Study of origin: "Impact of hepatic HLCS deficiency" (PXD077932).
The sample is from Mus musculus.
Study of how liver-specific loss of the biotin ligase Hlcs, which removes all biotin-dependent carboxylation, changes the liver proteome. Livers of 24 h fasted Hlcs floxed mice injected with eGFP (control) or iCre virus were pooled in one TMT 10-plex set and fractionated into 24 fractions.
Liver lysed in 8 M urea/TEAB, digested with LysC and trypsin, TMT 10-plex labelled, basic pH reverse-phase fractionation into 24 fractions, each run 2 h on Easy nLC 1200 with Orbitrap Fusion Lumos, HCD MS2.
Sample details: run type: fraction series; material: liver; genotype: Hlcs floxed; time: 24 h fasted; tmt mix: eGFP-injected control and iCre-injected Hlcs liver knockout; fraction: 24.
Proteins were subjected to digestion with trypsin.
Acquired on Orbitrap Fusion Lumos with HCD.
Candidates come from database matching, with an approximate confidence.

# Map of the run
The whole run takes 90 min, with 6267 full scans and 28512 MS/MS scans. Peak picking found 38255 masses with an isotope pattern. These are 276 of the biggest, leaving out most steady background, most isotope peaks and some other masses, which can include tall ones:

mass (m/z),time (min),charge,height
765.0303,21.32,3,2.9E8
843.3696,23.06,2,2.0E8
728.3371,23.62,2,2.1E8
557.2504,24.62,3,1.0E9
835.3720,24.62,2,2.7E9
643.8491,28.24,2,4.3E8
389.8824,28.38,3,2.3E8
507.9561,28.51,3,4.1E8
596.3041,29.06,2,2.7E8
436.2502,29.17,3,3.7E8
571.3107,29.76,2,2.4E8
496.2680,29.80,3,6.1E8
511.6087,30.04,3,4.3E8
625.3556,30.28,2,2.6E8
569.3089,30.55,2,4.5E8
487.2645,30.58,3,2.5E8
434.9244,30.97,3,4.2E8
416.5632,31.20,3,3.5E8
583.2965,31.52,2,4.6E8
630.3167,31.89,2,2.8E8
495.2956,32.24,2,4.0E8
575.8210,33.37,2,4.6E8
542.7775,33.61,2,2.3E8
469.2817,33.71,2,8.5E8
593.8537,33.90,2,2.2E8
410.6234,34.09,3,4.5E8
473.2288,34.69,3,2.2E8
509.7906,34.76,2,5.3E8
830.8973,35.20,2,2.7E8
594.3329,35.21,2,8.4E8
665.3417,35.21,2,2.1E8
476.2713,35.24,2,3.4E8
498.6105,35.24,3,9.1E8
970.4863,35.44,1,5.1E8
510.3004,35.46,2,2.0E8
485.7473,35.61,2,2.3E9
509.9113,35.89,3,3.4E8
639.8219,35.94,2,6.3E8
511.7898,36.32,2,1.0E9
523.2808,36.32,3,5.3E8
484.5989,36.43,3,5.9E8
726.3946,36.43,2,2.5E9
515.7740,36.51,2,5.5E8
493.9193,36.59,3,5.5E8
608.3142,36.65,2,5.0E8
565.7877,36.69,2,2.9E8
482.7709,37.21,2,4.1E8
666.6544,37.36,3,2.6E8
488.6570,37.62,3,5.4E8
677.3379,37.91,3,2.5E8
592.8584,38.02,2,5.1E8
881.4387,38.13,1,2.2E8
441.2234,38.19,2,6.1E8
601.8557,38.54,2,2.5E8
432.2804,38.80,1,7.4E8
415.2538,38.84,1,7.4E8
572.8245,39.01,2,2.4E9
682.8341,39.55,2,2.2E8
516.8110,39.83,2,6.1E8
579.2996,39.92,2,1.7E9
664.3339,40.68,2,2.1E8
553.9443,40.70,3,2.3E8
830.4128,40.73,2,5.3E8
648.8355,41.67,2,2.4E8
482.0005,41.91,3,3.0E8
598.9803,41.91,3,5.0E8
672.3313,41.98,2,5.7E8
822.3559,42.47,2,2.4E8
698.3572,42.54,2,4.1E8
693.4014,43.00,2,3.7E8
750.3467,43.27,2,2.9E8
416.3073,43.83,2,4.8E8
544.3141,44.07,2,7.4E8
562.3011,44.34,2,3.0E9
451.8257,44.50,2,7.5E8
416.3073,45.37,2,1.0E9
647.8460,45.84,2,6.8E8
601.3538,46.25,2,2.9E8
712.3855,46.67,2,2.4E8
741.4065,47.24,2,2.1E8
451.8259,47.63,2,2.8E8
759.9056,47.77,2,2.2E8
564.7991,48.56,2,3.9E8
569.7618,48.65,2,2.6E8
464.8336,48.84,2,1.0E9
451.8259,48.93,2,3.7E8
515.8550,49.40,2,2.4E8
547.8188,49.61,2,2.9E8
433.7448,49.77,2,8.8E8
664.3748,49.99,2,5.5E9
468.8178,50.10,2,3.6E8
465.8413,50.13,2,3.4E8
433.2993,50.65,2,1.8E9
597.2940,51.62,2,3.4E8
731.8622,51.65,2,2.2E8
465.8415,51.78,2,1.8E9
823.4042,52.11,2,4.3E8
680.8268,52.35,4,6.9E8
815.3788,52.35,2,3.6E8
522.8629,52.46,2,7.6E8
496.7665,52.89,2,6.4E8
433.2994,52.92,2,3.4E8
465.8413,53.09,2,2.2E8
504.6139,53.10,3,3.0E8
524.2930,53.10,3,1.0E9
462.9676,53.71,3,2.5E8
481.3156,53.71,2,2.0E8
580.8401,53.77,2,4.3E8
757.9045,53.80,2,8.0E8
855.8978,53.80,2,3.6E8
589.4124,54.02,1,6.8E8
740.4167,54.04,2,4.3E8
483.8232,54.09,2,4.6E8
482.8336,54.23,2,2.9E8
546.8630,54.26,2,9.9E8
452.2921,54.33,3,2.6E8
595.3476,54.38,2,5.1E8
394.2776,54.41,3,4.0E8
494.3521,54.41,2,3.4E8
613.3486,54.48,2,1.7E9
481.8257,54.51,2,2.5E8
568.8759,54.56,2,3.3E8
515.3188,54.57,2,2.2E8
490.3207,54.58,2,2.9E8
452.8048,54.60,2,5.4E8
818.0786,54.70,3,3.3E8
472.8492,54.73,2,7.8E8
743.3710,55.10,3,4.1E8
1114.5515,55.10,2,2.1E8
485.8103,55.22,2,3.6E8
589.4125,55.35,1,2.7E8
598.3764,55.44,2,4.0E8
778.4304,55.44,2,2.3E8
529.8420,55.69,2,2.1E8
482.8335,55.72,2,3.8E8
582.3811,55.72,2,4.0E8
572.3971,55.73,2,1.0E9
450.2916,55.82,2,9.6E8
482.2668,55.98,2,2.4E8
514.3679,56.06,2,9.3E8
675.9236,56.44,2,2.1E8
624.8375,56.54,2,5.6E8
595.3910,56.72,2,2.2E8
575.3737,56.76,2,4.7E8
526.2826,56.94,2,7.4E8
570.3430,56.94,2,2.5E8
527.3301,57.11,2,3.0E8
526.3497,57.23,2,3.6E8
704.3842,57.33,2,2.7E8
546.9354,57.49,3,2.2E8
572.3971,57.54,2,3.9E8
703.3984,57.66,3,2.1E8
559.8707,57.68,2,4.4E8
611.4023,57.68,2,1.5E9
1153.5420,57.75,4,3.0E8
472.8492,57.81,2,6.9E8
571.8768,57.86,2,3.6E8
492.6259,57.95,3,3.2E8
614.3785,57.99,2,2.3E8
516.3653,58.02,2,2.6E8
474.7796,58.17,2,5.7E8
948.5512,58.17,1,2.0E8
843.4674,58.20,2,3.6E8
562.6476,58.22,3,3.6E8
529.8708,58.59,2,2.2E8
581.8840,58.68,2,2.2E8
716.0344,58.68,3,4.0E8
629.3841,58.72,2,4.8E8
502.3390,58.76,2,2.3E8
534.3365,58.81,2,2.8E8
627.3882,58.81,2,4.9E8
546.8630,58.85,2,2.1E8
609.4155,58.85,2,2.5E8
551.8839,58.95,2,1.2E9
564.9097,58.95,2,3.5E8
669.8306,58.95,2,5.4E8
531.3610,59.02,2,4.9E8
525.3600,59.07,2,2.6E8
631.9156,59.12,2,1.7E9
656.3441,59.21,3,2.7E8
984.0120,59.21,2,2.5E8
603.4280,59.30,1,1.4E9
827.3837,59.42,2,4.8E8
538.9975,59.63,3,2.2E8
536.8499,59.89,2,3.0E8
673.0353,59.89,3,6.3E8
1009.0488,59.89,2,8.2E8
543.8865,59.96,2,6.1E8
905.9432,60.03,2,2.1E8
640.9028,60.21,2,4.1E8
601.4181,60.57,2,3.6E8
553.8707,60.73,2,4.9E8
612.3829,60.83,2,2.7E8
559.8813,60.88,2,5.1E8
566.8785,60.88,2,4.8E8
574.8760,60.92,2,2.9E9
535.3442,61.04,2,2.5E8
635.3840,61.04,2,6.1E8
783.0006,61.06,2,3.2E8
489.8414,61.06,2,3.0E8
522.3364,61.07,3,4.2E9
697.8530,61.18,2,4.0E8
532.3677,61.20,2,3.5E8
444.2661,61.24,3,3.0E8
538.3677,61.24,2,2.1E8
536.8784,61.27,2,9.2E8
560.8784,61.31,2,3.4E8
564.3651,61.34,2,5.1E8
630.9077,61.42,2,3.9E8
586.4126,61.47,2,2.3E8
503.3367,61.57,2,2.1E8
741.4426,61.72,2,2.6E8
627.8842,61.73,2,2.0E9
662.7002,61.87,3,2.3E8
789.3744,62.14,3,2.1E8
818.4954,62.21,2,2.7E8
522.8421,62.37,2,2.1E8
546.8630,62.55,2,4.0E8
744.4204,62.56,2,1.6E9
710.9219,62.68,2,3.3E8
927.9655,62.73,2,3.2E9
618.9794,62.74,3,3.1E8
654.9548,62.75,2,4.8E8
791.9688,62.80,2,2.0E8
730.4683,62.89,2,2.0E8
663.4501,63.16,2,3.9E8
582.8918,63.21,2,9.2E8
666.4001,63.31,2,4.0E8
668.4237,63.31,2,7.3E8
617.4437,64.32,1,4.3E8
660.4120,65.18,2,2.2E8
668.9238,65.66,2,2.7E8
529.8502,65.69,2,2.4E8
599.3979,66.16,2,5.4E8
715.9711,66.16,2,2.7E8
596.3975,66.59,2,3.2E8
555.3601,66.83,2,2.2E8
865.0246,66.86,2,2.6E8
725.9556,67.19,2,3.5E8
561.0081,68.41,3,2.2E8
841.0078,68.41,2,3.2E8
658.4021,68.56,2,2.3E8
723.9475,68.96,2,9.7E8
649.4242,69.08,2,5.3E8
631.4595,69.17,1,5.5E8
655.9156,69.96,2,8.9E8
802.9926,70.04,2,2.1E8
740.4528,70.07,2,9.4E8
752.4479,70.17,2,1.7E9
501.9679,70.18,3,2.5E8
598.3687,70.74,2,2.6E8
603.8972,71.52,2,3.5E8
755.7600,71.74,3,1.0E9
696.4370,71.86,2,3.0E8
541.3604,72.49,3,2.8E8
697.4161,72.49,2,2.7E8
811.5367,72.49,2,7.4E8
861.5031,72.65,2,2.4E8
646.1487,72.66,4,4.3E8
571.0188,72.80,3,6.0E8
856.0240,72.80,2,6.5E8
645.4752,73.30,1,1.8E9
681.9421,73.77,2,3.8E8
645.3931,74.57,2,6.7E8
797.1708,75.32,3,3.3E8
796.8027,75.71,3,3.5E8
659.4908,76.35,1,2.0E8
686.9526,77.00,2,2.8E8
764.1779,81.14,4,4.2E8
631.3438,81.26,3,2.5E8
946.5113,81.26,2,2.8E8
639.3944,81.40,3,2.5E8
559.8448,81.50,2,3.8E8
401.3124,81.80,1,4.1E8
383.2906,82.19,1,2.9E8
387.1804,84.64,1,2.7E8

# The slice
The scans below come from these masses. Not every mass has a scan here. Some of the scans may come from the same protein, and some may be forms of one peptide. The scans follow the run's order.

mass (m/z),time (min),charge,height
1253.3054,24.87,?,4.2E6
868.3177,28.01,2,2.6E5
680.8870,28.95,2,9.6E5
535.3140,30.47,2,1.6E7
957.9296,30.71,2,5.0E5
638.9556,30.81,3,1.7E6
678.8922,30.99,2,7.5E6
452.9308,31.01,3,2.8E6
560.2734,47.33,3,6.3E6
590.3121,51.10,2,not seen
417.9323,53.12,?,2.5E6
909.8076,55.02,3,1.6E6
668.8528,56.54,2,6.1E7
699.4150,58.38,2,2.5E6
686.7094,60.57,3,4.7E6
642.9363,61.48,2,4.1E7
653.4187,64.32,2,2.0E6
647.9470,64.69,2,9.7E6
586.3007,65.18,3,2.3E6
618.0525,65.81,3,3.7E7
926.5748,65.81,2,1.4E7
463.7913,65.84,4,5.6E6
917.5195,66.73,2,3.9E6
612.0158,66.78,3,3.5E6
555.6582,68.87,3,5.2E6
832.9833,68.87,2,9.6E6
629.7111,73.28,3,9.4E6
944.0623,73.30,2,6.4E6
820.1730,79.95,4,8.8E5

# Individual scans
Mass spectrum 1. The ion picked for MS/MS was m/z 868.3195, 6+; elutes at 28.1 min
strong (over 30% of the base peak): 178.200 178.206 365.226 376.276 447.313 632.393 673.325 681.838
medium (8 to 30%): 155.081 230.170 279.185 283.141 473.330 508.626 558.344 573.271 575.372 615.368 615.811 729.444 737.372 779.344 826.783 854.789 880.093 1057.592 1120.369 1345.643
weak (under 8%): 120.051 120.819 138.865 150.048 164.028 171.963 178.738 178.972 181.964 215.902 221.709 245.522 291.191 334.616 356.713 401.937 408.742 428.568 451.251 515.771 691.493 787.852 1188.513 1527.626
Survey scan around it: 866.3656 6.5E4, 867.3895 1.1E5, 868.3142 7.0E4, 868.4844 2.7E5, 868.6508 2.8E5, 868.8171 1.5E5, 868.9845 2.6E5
Fragment ions: no assignments
Plausible peptides: no peptide assigned

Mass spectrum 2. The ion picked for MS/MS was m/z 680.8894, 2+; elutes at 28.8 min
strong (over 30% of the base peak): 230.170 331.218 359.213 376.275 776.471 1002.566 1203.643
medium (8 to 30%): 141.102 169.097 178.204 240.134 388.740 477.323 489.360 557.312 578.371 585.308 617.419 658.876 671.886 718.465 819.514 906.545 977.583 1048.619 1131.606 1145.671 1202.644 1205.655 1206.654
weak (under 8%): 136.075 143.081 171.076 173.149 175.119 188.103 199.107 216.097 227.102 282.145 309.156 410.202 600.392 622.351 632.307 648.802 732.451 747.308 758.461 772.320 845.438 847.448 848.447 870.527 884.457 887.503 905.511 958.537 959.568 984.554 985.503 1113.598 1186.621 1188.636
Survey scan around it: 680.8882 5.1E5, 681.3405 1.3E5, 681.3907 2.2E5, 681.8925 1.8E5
Fragment ions: y7 (1002.57), y5 (776.47), b1 (359.21), intact tag (230.17), a1 (331.22), y1 (376.28), b3 (585.31), y3 (578.37), a3 (557.31), y2 (477.32), parent-18(2+) (671.89), y5(2+) (388.74), y6 (905.51), internal-PE (227.10), b6 (884.46), y7-18 (984.55), b7 (985.50), y6-18 (887.50), internal-PT (199.11), y5-18 (758.46)
Plausible peptides: {"[+229.1629]-EPEPTTTK[+229.1629]": "99%"}
From: Proteoglycan 4 (Prg4, Q9JM99)

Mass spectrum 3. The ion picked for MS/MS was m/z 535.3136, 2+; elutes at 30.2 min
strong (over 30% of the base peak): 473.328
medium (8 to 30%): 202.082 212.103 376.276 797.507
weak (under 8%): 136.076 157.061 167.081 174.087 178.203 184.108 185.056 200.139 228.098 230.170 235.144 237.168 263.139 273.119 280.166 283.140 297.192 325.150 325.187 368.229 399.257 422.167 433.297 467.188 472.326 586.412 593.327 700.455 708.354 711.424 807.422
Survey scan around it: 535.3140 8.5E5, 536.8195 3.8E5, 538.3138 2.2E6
Fragment ions: y2 (473.33), internal-PN (212.10), b2 (202.08), y1 (376.28), y5 (797.51), internal-PNI (325.19), y3 (586.41), intact tag (230.17), y4 (700.46), b3 (273.12), internal-NAP (283.14), internal-PN-28 (184.11), b2-17 (185.06), b5-17 (467.19), a2 (174.09), y5(2+) (399.26)
Plausible peptides: {"SNAPNIPK[+229.1629]": "99%"}
From: Oligosaccharyltransferase complex subunit OSTC (Ostc, Q78XF5)

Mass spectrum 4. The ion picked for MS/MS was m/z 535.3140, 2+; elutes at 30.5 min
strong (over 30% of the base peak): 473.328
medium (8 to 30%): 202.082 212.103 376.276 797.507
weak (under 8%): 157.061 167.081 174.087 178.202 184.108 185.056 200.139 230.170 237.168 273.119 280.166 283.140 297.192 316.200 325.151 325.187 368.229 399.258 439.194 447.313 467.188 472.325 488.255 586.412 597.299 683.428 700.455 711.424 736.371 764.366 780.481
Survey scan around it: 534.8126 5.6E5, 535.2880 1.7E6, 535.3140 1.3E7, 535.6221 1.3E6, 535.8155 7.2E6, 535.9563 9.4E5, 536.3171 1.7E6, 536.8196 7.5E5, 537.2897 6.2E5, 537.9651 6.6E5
The same precursor as scan 3 and at about the same time. Shared peaks include scan 3's b2, b3, y1, y2, y3, y4, y5 and y5(2+).
Fragment ions: y2 (473.33), internal-PN (212.10), b2 (202.08), y5 (797.51), y1 (376.28), internal-PNI (325.19), y3 (586.41), y4 (700.46), intact tag (230.17), b3 (273.12), internal-NAP (283.14), internal-PN-28 (184.11), b5-17 (467.19), b2-17 (185.06), y5(2+) (399.26), b6 (597.30), y5-17 (780.48), y4-17 (683.43), a2 (174.09)
Plausible peptides: {"SNAPNIPK[+229.1629]": "99%"}
From: Oligosaccharyltransferase complex subunit OSTC (Ostc, Q78XF5)

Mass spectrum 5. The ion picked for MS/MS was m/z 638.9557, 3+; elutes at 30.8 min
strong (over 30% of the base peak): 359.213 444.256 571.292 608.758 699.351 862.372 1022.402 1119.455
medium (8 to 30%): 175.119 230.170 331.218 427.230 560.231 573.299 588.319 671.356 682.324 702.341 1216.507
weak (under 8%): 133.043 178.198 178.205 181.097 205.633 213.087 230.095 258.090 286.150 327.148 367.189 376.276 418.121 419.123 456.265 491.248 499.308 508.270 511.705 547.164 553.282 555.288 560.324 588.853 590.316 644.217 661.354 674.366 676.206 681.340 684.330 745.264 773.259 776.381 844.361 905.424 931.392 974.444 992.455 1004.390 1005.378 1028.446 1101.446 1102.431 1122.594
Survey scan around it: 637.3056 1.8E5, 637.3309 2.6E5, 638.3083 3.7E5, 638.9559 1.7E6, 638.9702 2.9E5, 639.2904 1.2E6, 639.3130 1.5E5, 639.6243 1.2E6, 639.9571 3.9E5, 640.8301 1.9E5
Fragment ions: b3 (571.29), b4 (699.35), y9 (1119.46), y8 (1022.40), b1 (359.21), y10(2+) (608.76), y7 (862.37), y4 (444.26), y9(2+) (560.23), a4 (671.36), y6 (702.34), b4-17 (682.32), y5 (573.30), y10 (1216.51), intact tag (230.17), a1 (331.22), y1 (175.12), y4-17 (427.23), internal-PC[+57.0215] (258.09), internal-PPC[+57.0215]C[+57.0215]EE (773.26), b2 (456.27), internal-PC[+57.0215]C[+57.0215]EE (676.21), internal-PC[+57.0215]-28 (230.10), y8(2+) (511.71), immonium C(cam) (133.04), b4-18 (681.34), b3-18 (553.28), y8-17 (1005.38), y9-17 (1102.43), internal-PC[+57.0215]C[+57.0215]E (547.16), internal-PPC[+57.0215]C[+57.0215]E (644.22), y6-18 (684.33), internal-C[+57.0215]EE (419.12), internal-PC[+57.0215]C[+57.0215] (418.12), y7-18 (844.36), y8-18 (1004.39), internal-PD (213.09), y9-18 (1101.45), y5-18 (555.29)
Plausible peptides: {"[+229.1629]-EPDQPPC[+57.0215]C[+57.0215]EEPTAR": "99%"}
From: Myeloid cell nuclear differentiation antigen-like protein (Mndal, D0QMC3) (or a close relative)

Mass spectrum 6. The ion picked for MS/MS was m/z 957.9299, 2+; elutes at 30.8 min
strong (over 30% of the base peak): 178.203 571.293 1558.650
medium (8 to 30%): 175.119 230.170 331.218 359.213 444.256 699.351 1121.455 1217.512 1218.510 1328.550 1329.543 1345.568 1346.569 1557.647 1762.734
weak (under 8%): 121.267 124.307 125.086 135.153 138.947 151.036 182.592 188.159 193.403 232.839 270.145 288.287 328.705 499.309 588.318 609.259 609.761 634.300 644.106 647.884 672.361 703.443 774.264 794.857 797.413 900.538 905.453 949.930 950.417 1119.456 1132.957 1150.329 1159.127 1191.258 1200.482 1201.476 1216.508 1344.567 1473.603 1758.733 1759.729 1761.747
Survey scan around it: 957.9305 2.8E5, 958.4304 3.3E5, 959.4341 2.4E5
The same neutral mass as scan 5, in a different charge state and at about the same time. Recurring here: that scan's b1, b3, b4, y1, y4, y9 and y10.
Fragment ions: b3 (571.29), intact tag (230.17), b1 (359.21), a1 (331.22), y4 (444.26), b4 (699.35), y11 iso1 (1345.57), y1 (175.12), y9 (1119.46), y11 (1344.57), y10 (1216.51), internal-PTA (270.15)
Plausible peptides: {"[+229.1629]-EPDQPPC[+57.0215]C[+57.0215]EEPTAR": "90%"}
From: Myeloid cell nuclear differentiation antigen-like protein (Mndal, D0QMC3) (or a close relative)

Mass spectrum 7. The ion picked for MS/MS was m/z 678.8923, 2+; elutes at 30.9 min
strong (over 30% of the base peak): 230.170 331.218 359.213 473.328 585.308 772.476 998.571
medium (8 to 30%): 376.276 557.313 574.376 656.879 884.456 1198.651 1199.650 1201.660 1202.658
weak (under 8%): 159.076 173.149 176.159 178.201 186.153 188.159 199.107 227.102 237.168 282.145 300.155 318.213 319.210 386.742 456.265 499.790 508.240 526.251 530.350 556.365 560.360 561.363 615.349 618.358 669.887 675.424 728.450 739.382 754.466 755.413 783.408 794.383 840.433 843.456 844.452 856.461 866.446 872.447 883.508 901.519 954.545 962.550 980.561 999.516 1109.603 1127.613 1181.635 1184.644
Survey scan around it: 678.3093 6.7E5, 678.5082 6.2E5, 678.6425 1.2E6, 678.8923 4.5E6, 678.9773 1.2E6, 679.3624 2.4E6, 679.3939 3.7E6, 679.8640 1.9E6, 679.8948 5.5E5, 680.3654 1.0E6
Fragment ions: y2 (473.33), b1 (359.21), y5 (772.48), y7 (998.57), intact tag (230.17), a1 (331.22), b3 (585.31), y3 (574.38), a3 (557.31), b6 (884.46), y1 (376.28), parent-18(2+) (669.89), internal-PE (227.10), b5 (783.41), y4 (675.42), internal-PT (199.11), a6 (856.46), b2 (456.27), y6 (901.52), internal-PTT-18 (282.15), b6-18 (866.45), y5(2+) (386.74), y6-18 (883.51), a5 (755.41), y5-18 (754.47), y3-18 (556.37), y7(2+) (499.79), y7-18 (980.56), internal-PTT (300.16), internal-PEPTT (526.25)
Plausible peptides: {"[+229.1629]-EPEPTTPK[+229.1629]": "99%"}
From: Proteoglycan 4 (Prg4, Q9JM99)

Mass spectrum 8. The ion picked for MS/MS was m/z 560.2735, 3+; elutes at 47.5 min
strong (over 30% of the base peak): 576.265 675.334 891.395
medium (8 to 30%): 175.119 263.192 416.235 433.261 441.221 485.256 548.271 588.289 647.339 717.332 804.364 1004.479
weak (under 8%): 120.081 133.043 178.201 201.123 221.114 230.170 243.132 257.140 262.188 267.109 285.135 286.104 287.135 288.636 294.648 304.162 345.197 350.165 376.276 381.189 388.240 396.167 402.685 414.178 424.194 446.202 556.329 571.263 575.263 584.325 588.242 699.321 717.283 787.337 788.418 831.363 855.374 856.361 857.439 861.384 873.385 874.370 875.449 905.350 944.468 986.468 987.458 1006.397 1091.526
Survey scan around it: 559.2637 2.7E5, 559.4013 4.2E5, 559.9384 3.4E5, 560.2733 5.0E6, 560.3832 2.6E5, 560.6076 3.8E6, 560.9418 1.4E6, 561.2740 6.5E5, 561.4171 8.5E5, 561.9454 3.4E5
Fragment ions: b3 (576.27), y7 (891.40), b4 (675.33), a4 (647.34), y6 (804.36), a3 (548.27), y4 (588.29), y8 (1004.48), b2 (416.24), y5 (717.33), y3 (441.22), y1 (175.12), b1 (345.20), y7-18 (873.39), y3-17 (424.19), b5 (788.42), y7-17 (874.37), intact tag (230.17), y2 (304.16), internal-FH (285.14), a2 (388.24), y4-17 (571.26), immonium F (120.08), internal-EFH (414.18), immonium C(cam) (133.04), y5-18 (699.32), internal-HE (267.11), y7(2+) (446.20), y3(2+) (221.11), b6-18 (857.44), y8-17 (987.46), y8-18 (986.47), y6-17 (787.34), y4(2+) (294.65), b6 (875.45), internal-IS (201.12), y6(2+) (402.69), b7-18 (944.47), internal-FH-28 (257.14), y5-18(2+) (350.17), b8 (1091.53), y2-17 (287.14), internal-EFH-18 (396.17)
Plausible peptides: {"[+229.1629]-DAC[+57.0215]VISSEFHER": "99%"}
From: Transmembrane 9 superfamily member 2 (Tm9sf2, P58021)

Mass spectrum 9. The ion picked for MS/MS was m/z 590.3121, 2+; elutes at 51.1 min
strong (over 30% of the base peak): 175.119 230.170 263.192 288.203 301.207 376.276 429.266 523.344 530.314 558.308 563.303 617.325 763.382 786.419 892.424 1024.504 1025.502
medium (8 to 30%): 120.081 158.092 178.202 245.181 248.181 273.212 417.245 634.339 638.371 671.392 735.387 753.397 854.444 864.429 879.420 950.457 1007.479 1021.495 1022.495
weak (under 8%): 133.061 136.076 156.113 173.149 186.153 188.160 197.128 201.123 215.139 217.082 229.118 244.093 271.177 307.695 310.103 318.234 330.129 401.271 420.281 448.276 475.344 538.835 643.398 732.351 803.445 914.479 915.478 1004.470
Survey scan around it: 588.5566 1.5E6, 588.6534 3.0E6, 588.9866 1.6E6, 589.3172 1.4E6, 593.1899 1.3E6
Fragment ions: intact tag (230.17), b3 (563.30), b5 (763.38), y2 (288.20), b6 (892.42), y5 (617.33), y1 (175.12), b1 (301.21), b4 (634.34), a5 (735.39), a6 (864.43), immonium F (120.08), y7 (879.42), a1 (273.21), y1-17 (158.09), y3 (417.25), y6 (732.35), b2 (448.28), y2-17 (271.18), internal-AEE (330.13), a2 (420.28)
Plausible peptides: {"[+229.1629]-AFDAEELR": "99%"}
From: Beta-1,4 N-acetylgalactosaminyltransferase 1 (B4galnt1, Q09200)

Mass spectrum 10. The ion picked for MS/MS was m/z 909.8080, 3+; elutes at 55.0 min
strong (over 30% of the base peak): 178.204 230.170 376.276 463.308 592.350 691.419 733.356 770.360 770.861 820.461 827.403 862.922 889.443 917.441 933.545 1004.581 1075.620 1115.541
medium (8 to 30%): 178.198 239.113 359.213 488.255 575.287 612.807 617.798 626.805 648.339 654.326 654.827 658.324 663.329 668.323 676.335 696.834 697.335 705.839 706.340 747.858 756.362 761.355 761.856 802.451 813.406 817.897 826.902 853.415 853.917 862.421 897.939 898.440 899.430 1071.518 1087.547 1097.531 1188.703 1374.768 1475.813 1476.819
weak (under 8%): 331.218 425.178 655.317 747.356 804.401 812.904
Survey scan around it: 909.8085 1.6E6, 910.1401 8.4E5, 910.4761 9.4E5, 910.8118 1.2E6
Fragment ions: b7 (917.44), b13(2+) iso1 (770.86), b13(2+) (770.36), y5 (820.46), b9 (1115.54), y7 (1004.58), y3 (592.35), b5 (733.36), y2 (463.31), b15(2+) iso1 (862.92), b14(2+) iso1 (827.40), intact tag (230.17), y6 (933.55), y4 (691.42), y8 (1075.62), y1 (376.28), a7 (889.44), b14(2+) (826.90), b9-18 (1097.53), b16(2+) iso1 (898.44), b4 (676.34), b15(2+) (862.42), y11 (1374.77), b10(2+) (626.81), b7-18 (899.43), b13-18(2+) iso1 (761.86), b12(2+) iso1 (706.34), b3 (575.29), y12 iso1 (1476.82), a9 (1087.55), y9 (1188.70), b12(2+) (705.84), b16(2+) (897.94), b2 (488.26), y12 (1475.81), b15-18(2+) iso1 (853.92), b11-18(2+) (668.32), b13-18(2+) (761.36), b1 (359.21), b12-18(2+) iso1 (697.34), b12-18(2+) (696.83), b10-18(2+) (617.80), b14-18(2+) (817.90), y5-18 (802.45), a4 (648.34), b4-18 (658.32), internal-TH (239.11), b15-18(2+) (853.42), internal-HTGE (425.18), a1 (331.22)
Plausible peptides: {"[+229.1629]-EESTGPSPTHTGELAAIEVESK[+229.1629]": "99%"}
From: Sorting nexin-15 (Snx15, Q91WE1)

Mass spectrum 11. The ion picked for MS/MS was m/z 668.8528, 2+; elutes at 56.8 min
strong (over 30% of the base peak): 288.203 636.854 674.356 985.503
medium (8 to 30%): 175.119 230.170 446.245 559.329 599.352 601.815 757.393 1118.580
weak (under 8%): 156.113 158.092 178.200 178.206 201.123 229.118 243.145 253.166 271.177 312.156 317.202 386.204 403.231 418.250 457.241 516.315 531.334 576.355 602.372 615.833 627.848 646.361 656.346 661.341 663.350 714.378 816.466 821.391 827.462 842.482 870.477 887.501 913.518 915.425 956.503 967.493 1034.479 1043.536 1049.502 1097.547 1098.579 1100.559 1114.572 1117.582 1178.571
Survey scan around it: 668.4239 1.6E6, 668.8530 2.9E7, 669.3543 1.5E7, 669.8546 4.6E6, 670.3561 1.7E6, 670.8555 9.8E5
Fragment ions: y2 (288.20), b7-64 (985.50), parent-64(2+) (636.85), b4 (674.36), y1 (175.12), y5-64 (599.35), b5-64 (757.39), b2 (446.25), intact tag (230.17), b3 (559.33), y2-17 (271.18), a4 (646.36), b7 (1049.50), b6-64 (870.48), b1 (317.20), a2 (418.25), b5 (821.39), y7-64 (827.46), a3 (531.33), y1-17 (158.09), y8-64 (956.50), y5 (663.35), y3-17 (386.20), y4 (516.32), internal-LD-28 (201.12), y6-64 (714.38), y3 (403.23), b4-18 (656.35), internal-LD (229.12)
Plausible peptides: {"[+229.1629]-SELDM[+15.9949]LDIR": "99%"}
From: Annexin A6 (Anxa6, P14824)

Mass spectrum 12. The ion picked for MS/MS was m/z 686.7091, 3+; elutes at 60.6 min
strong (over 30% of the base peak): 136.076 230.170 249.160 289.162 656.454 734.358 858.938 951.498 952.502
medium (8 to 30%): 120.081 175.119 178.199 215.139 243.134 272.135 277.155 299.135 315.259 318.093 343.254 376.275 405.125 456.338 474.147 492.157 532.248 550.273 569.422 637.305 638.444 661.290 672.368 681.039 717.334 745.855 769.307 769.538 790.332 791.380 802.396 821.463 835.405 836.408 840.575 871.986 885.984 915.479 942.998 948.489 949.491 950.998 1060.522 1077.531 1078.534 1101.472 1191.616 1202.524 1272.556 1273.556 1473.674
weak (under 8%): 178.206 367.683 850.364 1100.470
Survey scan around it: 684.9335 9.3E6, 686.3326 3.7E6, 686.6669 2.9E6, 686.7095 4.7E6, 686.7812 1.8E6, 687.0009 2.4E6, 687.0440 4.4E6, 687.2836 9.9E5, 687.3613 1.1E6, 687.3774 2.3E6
Fragment ions: intact tag (230.17), y2 (289.16), b4 (656.45), y1 (175.12), b2 (456.34), b1 (343.25), y2-17 (272.14), b3 (569.42), y5 (532.25), a1 (315.26), y6 (661.29), y12-17 iso1 (1273.56), parent-17(3+) (681.04), b4-18 (638.44), b5 (769.54), b6 (840.58), y7 (790.33), y10-17 iso1 (1101.47), y12-17 (1272.56), y10-17 (1100.47)
Plausible peptides: {"[+229.1629]-ILISLATGNREEGGENR": "99%"}
From: Annexin A6 (Anxa6, P14824)

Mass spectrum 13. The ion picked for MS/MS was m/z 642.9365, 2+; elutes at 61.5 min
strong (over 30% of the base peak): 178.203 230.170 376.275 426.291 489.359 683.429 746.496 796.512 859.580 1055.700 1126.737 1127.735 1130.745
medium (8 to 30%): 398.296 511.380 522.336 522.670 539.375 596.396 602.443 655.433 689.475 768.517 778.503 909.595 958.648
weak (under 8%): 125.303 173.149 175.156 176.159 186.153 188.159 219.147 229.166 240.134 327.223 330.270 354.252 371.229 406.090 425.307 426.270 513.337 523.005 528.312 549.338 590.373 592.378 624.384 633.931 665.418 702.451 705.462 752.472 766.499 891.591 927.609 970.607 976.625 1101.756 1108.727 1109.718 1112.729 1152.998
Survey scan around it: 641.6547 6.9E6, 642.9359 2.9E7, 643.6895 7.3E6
Fragment ions: intact tag (230.17), y5 (746.50), b2 (426.29), y1 (376.28), y6 (859.58), b5 (683.43), y2 (489.36), b6 (796.51), a2 (398.30), b3 (539.38), b7 (909.60), y4 (689.48), b4 (596.40), y7 (958.65), y3 (602.44), a6 (768.52), a5 (655.43), b6-18 (778.50), a3 (511.38), b5-18 (665.42), parent-18(2+) (633.93), b1 (327.22), internal-LGSI (371.23), b7-18 (891.59)
Plausible peptides: {"[+229.1629]-PVLGSIIK[+229.1629]": "99%"}
From: Phenylalanine-4-hydroxylase (Pah, P16331)

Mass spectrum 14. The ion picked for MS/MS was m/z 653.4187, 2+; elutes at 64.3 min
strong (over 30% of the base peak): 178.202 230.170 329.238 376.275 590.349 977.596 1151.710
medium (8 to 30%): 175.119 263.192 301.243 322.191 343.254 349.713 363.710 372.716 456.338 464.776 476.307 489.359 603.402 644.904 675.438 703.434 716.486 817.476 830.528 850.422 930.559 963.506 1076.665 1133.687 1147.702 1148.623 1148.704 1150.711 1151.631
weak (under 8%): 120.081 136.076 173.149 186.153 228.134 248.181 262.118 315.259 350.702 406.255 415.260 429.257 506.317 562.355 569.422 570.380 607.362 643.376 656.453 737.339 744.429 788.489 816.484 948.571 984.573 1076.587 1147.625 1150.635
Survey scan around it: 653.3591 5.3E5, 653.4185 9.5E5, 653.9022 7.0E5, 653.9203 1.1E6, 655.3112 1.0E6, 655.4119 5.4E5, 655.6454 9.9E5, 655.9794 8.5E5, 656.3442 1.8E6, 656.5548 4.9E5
Fragment ions: intact tag (230.17), y6 (977.60), y1 (376.28), b3 (590.35), b1 (329.24), a1 (301.24), b5 (817.48), y3 (603.40), y2 (489.36), b2 (476.31), y5 (830.53), parent-17(2+) (644.90), b4 (703.43), y4 (716.49), b6 (930.56), a4 (675.44), a3 (562.36), immonium F (120.08)
Plausible peptides: {"[+229.1629]-VFNINLK[+229.1629]": "99%"}
From: Myeloid cell nuclear differentiation antigen-like protein (Mndal, D0QMC3) (or a close relative)

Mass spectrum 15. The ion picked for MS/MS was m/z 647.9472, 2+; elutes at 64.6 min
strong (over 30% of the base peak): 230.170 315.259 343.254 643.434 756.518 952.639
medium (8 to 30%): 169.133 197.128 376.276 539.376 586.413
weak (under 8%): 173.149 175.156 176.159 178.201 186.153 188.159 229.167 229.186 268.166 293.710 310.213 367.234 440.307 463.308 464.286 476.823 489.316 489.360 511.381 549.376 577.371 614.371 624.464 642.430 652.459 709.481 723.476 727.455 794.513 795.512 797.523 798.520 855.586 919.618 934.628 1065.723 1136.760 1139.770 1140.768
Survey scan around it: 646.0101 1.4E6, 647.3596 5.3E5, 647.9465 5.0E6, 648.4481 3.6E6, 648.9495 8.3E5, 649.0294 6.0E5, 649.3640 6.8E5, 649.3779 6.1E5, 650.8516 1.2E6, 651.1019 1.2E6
Fragment ions: y7 (952.64), intact tag (230.17), y4 (643.43), b1 (343.25), a1 (315.26), y5 (756.52), y3 (586.41), y1 (376.28), b3 (539.38), internal-PV (197.13), internal-PV-28 (169.13), y6 (855.59), b4 (652.46), b5 (709.48), a3 (511.38), b2 (440.31), y2 (489.36), a4 (624.46), internal-PVIG (367.23), internal-PVI (310.21), y7(2+) (476.82), internal-PVIGPL (577.37), b7 (919.62), internal-PVIGP (464.29), internal-IGP (268.17)
Plausible peptides: {"[+229.1629]-IPVIGPLK[+229.1629]": "99%"}
From: Lysosomal phospholipase A and acyltransferase (Pla2g15, Q8VEB4)

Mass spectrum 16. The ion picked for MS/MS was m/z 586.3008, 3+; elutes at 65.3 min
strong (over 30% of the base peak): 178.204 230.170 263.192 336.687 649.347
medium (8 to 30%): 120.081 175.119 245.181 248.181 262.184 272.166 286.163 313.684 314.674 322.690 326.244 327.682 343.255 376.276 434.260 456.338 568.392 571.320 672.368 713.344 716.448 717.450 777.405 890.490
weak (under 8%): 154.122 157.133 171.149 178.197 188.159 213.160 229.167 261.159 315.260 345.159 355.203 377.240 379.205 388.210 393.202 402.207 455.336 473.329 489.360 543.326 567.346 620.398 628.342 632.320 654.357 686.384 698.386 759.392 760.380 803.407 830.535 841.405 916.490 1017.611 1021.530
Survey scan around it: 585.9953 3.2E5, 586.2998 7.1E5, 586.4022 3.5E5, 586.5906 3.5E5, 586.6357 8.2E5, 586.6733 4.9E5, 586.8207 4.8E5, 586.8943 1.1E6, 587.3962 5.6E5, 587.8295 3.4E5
Fragment ions: intact tag (230.17), y5-64 (649.35), b4(2+) (336.69), b3(2+) (286.16), b4-18(2+) (327.68), b2 (434.26), b3 (571.32), y7-64 (890.49), y5 (713.34), immonium F (120.08), y6-64 (777.41), y1 (175.12), b4 (672.37), b5-18(2+) (393.20), a3 (543.33), y8-64 (1021.53), b5 (803.41), b6 (916.49), b1 (377.24), y6 (841.41), b4-18 (654.36), b5(2+) (402.21)
Plausible peptides: {"[+229.1629]-FGHTMLQPFM[+15.9949]FR": "99%"}
From: Eosinophil peroxidase (Epx, P49290)

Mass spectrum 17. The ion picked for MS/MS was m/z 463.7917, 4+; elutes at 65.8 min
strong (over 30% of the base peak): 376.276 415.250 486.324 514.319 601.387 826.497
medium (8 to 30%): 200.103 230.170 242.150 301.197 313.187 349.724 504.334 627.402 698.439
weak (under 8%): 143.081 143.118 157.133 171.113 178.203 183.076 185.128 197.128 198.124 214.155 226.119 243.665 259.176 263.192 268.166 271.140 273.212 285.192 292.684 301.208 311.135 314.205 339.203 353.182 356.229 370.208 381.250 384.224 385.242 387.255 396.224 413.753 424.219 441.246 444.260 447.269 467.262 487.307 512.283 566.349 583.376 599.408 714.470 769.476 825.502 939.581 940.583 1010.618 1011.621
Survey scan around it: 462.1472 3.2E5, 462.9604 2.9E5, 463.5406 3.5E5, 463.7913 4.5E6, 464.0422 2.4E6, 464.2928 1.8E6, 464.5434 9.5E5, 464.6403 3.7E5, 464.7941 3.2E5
Fragment ions: y3 (601.39), b3 (514.32), b2 (415.25), a3 (486.32), b7 (826.50), y1 (376.28), y2 (504.33), b4 (627.40), b5 (698.44), internal-AQ (200.10), intact tag (230.17), y3(2+) (301.20), internal-LAQ (313.19), internal-QI (242.15), b1 (301.21), y2-17 (487.31), b6 (769.48), y4 (714.47), a2 (387.26), internal-GL-28 (143.12), internal-GL (171.11), internal-PQ (226.12), y3-17(2+) (292.68), b8 iso1 (940.58), b8 (939.58), internal-QI-28 (214.16), a4 (599.41), internal-QIP (339.20), internal-AA (143.08), internal-GLAQ (370.21), a1 (273.21), b9 (1010.62), internal-IA (185.13), internal-PQ-28 (198.12), y5-17 (825.50), internal-IA-28 (157.13), internal-QIPQ (467.26), y3-18 (583.38)
Plausible peptides: {"[+229.1629]-ANVIAAGLAQIPQK[+229.1629]": "99%"}
From: UDP-glucuronosyltransferase (Ugt2b34, Q8K154)

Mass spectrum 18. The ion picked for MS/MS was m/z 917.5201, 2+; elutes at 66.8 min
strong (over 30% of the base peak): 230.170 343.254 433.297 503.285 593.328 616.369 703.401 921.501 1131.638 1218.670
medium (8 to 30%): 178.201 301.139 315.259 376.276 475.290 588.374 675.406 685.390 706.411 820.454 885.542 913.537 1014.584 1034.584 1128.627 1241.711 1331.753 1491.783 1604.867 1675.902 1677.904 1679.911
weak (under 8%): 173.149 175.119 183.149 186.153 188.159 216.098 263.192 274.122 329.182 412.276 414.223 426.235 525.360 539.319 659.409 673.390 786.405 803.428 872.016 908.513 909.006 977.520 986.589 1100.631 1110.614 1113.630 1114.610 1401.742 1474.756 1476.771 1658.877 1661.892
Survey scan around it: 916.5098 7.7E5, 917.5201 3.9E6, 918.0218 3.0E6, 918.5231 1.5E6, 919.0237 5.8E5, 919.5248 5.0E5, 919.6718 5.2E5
Fragment ions: intact tag (230.17), y8 (1131.64), b2 (503.29), b4 (703.40), b3 (616.37), y3 (593.33), b1 (343.25), y6 (921.50), y9 (1218.67), y2 (433.30), b8 (1128.63), a3 (588.37), a1 (315.26), y5 (820.45), y11 (1491.78), y4 (706.41), a4 (675.41), b6 (913.54), a2 (475.29), y1 (376.28), b9 (1241.71), b7 (1014.58), y10 (1331.75), b4-18 (685.39), a6 (885.54), y7 (1034.58), parent-17(2+) (909.01), parent-18(2+) (908.51), b10 (1401.74), internal-PLTN (426.24), y8-17 (1114.61), internal-PLTNL (539.32), a7 (986.59), a8 (1100.63), y8-18 (1113.63), y5-17 (803.43), internal-LTN (329.18), b8-18 (1110.61), y11-17 (1474.76), internal-C[+57.0215]L (274.12), internal-TN (216.10)
Plausible peptides: {"[+229.1629]-LC[+57.0215]LSPLTNLC[+57.0215]GK[+229.1629]": "99%"}
From: Alcohol dehydrogenase 4 (Class II), pi polypeptide (Adh4, Q496S1)

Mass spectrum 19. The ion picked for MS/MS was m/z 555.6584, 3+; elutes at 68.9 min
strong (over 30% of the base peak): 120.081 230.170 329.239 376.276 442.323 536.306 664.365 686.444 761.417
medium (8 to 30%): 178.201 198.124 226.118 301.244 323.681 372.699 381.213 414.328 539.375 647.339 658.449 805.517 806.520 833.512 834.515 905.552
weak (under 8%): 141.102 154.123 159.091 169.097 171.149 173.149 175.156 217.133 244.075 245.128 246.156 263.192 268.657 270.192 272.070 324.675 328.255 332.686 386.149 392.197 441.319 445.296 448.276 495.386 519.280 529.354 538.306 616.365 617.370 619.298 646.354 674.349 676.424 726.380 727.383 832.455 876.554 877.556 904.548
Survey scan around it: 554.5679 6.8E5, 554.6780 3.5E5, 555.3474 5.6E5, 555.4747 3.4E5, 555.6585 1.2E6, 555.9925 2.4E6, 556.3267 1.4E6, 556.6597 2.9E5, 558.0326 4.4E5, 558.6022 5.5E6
Fragment ions: b2 (442.32), b4 (686.44), y2 (536.31), immonium F (120.08), b1 (329.24), y4 (761.42), y1 (376.28), intact tag (230.17), y3 (664.37), a4 (658.45), y3-17 (647.34), b5 (833.51), y4(2+) (381.21), internal-PQ (226.12), a5 (805.52), a1 (301.24), a2 (414.33), b3 (539.38), y4-17(2+) (372.70), internal-PQ-28 (198.12), b6 (904.55), y5 (832.46), y3(2+) (332.69), y3-18 (646.35), internal-PF (245.13), a6 (876.55), internal-PFF (392.20), internal-PF-28 (217.13), internal-PQC[+57.0215] (386.15), y2-17 (519.28), y2(2+) (268.66), internal-AP-28 (141.10), internal-AP (169.10)
Plausible peptides: {"[+229.1629]-VIPFFAPQC[+57.0215]K[+229.1629]": "99%"}
From: Alcohol dehydrogenase 4 (Class II), pi polypeptide (Adh4, Q496S1)

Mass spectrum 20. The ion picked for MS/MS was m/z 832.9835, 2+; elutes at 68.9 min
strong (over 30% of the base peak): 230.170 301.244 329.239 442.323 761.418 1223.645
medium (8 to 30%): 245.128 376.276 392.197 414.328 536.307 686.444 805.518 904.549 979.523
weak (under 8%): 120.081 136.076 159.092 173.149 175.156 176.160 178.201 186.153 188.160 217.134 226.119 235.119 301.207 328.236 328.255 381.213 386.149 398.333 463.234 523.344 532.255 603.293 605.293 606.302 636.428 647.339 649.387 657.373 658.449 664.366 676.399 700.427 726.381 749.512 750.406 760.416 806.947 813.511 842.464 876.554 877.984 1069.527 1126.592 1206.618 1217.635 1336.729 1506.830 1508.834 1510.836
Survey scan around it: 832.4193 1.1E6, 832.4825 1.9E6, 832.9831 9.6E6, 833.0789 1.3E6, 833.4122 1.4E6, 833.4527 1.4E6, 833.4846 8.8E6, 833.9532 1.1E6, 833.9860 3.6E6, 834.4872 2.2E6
The same neutral mass as scan 19, at another charge and at about the same time. The peaks in common include scan 19's b1, b2, b4, b6, y1, y2, y3 and y4.
Fragment ions: y4 (761.42), b1 (329.24), intact tag (230.17), y8 (1223.65), b2 (442.32), a1 (301.24), y2 (536.31), y6 (979.52), a2 (414.33), y1 (376.28), b6 (904.55), b4 (686.44), internal-PFF (392.20), internal-PF (245.13), y7 (1126.59), y9 (1336.73), y3 (664.37), internal-PFFA (463.23), internal-PF-28 (217.13), a4 (658.45), internal-PQ (226.12), y3-17 (647.34), internal-PQC[+57.0215] (386.15), immonium F (120.08), a6 (876.55), y8-17 (1206.62)
Plausible peptides: {"[+229.1629]-VIPFFAPQC[+57.0215]K[+229.1629]": "99%"}
From: Alcohol dehydrogenase 4 (Class II), pi polypeptide (Adh4, Q496S1)

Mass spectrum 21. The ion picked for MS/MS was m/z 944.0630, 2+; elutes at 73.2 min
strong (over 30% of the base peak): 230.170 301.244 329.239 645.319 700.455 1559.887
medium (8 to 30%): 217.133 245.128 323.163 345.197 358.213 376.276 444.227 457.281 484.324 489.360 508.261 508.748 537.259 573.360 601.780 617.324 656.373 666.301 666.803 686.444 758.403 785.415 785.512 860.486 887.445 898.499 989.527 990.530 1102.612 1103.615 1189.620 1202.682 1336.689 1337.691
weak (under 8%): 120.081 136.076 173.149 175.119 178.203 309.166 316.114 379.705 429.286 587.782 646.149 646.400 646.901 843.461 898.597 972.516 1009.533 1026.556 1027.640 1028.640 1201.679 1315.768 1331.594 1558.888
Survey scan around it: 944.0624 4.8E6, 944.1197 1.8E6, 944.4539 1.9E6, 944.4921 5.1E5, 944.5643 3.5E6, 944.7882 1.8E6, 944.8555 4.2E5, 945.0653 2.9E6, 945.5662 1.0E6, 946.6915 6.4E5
Fragment ions: intact tag (230.17), b1 (329.24), a1 (301.24), y4 (700.46), y1 (376.28), y5 (860.49), internal-PFL (358.21), y7 iso1 (1103.62), y7 (1102.61), y6 iso1 (990.53), b4 (686.44), y6 (989.53), b5 (785.51), y8 iso1 (1202.68), internal-PFLV (457.28), y2 (489.36), b3 (573.36), y8 (1201.68), y11 (1558.89), b6 (898.60), b7 (1027.64), immonium F (120.08), y5-17 (843.46)
Plausible peptides: {"[+229.1629]-VPFLVLEC[+57.0215]PNLK[+229.1629]": "99%"}
From: Oligosaccharyltransferase complex subunit OSTC (Ostc, Q78XF5)
Probable co-eluting peptide: [+229.1629]-DYHIEEGEEVFYQLEGDM[+15.9949]ILR/3 at m/z 944.12, with y1 (175.12), b2 (508.26), b3 (645.32), b4 (758.40), b5 (887.45), b9 (1331.59)

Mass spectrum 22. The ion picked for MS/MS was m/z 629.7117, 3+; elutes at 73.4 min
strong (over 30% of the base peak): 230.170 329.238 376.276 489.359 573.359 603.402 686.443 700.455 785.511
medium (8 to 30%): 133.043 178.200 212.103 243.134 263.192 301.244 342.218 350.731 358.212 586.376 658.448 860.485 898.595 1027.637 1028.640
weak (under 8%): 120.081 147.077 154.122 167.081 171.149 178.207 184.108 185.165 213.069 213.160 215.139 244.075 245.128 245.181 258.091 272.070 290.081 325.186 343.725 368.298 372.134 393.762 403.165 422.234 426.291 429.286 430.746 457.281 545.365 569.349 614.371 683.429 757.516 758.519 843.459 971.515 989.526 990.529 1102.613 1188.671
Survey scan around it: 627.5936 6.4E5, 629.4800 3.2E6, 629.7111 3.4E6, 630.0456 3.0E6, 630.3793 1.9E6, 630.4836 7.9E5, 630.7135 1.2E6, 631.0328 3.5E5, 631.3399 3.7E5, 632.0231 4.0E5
The same neutral mass as scan 21, at another charge and at about the same time. Recurring here: that scan's b6, b7, y1, y2, y4, y5, y6 and y7.
Fragment ions: b4 (686.44), y4 (700.46), b5 (785.51), b1 (329.24), y1 (376.28), b3 (573.36), intact tag (230.17), y3 (603.40), y2 (489.36), a1 (301.24), y5 (860.49), immonium C(cam) (133.04), a4 (658.45), b6 (898.60), b7 (1027.64), y4(2+) (350.73), internal-PN (212.10), internal-PFL (358.21), internal-LE (243.13), y4-17(2+) (342.22), y3-17 (586.38), y6 iso1 (990.53), y6 (989.53), y4-17 (683.43), internal-PF (245.13), a5 (757.52), a3 (545.37), internal-PFLV (457.28), internal-LE-28 (215.14), internal-LV (213.16), internal-LV-28 (185.17), y5-17 (843.46), y2(2+) (245.18), internal-EC[+57.0215] (290.08), internal-PNL (325.19), y6-18 (971.52), internal-C[+57.0215]PN (372.13), y5-17(2+) (422.23), b2 (426.29), internal-EC[+57.0215]-18 (272.07), y5(2+) (430.75), y7 (1102.61), immonium F (120.08), internal-C[+57.0215]P (258.09), internal-LEC[+57.0215] (403.17), internal-PN-28 (184.11)
Plausible peptides: {"[+229.1629]-VPFLVLEC[+57.0215]PNLK[+229.1629]": "99%"}
From: Oligosaccharyltransferase complex subunit OSTC (Ostc, Q78XF5)

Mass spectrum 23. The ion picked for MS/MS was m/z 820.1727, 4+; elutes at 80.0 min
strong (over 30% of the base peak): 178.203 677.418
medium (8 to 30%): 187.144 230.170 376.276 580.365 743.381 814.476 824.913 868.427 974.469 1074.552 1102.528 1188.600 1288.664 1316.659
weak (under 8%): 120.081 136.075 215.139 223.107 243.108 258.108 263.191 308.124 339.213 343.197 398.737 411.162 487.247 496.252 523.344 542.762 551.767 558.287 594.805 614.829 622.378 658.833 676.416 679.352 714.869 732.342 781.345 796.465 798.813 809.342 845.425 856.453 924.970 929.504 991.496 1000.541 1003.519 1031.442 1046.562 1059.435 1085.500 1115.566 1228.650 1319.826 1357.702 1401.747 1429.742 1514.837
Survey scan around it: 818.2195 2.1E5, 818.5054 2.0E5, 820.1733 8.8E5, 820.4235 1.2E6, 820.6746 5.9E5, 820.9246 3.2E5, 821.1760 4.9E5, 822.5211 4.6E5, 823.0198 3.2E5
Fragment ions: y4 (677.42), a2 (187.14), b11 (1316.66), y14(2+) (868.43), y12(2+) (743.38), y3 (580.37), y1 (376.28), b10 (1188.60), intact tag (230.17), b9 (1074.55), y13(2+) (824.91), a11 (1288.66), y5 (814.48), y15(2+) (924.97), a12 (1401.75), b12 (1429.74), y8 (1115.57), immonium Y (136.08), b11(2+) (658.83), y7 (1000.54), y2 (523.34), b2 (215.14), y6 (929.50), y9 (1228.65), y8(2+) (558.29), internal-QE (258.11), b3 (343.20), y9(2+) (614.83), b7 (856.45), y11(2+) (714.87), internal-SYG (308.12), a9 (1046.56), immonium F (120.08), y10(2+) (679.35), b8 (1003.52), b10(2+) (594.81), y4(2+) (339.21), y10 (1357.70), internal-NQ (243.11)
Plausible peptides: {"TIQELDRFANQILSYGAELDADHPGFK[+229.1629]": "99%"}
From: Phenylalanine-4-hydroxylase (Pah, P16331)

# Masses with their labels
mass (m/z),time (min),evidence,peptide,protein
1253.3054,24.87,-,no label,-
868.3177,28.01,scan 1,no label,-
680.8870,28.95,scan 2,[+229.1629]-EPEPTTTK[+229.1629],Prg4
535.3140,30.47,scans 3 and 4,SNAPNIPK[+229.1629],Ostc
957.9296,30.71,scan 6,[+229.1629]-EPDQPPC[+57.0215]C[+57.0215]EEPTAR,Mndal (or a close relative)
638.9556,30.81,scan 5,[+229.1629]-EPDQPPC[+57.0215]C[+57.0215]EEPTAR,Mndal (or a close relative)
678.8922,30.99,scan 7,[+229.1629]-EPEPTTPK[+229.1629],Prg4
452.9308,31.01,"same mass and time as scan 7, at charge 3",[+229.1629]-EPEPTTPK[+229.1629],Prg4
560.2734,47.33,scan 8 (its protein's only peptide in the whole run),[+229.1629]-DAC[+57.0215]VISSEFHER,Tm9sf2 (rests on one peptide)
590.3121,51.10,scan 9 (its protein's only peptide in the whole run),[+229.1629]-AFDAEELR,B4galnt1 (rests on one peptide)
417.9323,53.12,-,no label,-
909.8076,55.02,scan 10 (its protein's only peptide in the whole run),[+229.1629]-EESTGPSPTHTGELAAIEVESK[+229.1629],Snx15 (rests on one peptide)
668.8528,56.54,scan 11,[+229.1629]-SELDM[+15.9949]LDIR,Anxa6
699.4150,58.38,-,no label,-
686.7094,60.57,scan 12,[+229.1629]-ILISLATGNREEGGENR,Anxa6
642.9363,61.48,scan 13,[+229.1629]-PVLGSIIK[+229.1629],Pah
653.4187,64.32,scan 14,[+229.1629]-VFNINLK[+229.1629],Mndal (or a close relative)
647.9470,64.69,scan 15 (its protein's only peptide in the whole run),[+229.1629]-IPVIGPLK[+229.1629],Pla2g15 (rests on one peptide)
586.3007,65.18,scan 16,[+229.1629]-FGHTMLQPFM[+15.9949]FR,Epx
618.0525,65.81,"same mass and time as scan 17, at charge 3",[+229.1629]-ANVIAAGLAQIPQK[+229.1629],Ugt2b34
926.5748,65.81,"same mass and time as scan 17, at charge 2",[+229.1629]-ANVIAAGLAQIPQK[+229.1629],Ugt2b34
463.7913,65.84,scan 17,[+229.1629]-ANVIAAGLAQIPQK[+229.1629],Ugt2b34
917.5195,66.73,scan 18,[+229.1629]-LC[+57.0215]LSPLTNLC[+57.0215]GK[+229.1629],Adh4
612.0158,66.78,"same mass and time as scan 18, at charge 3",[+229.1629]-LC[+57.0215]LSPLTNLC[+57.0215]GK[+229.1629],Adh4
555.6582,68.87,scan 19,[+229.1629]-VIPFFAPQC[+57.0215]K[+229.1629],Adh4
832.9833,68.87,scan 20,[+229.1629]-VIPFFAPQC[+57.0215]K[+229.1629],Adh4
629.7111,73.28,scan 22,[+229.1629]-VPFLVLEC[+57.0215]PNLK[+229.1629],Ostc
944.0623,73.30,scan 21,[+229.1629]-VPFLVLEC[+57.0215]PNLK[+229.1629],Ostc
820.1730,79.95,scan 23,TIQELDRFANQILSYGAELDADHPGFK[+229.1629],Pah

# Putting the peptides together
- Scans 2 and 7: 2 peptides of Proteoglycan 4 (Prg4, Q9JM99). These scans cover residues 373-380 and 428-435 of its 1054 residues.
- Scans 3, 4, 21 and 22: 2 peptides of Oligosaccharyltransferase complex subunit OSTC (Ostc, Q78XF5). These scans cover residues 7-18 and 107-114 of its 149 residues.
- Scans 5, 6 and 14: 2 peptides of Myeloid cell nuclear differentiation antigen-like protein (Mndal, D0QMC3). These scans cover residues 260-273 and 354-360 of its 538 residues. Each could also come from a close relative.
- Scans 11 and 12: 2 peptides of Annexin A6 (Anxa6, P14824). These scans cover residues 282-290 and 500-516 of its 673 residues.
- Scans 13 and 23: 2 peptides of Phenylalanine-4-hydroxylase (Pah, P16331). These scans cover residues 89-96 and 124-150 of its 453 residues.
- Scans 18, 19 and 20: 2 peptides of Alcohol dehydrogenase 4 (Class II), pi polypeptide (Adh4, Q496S1). These scans cover residues 90-99 and 103-114 of its 377 residues.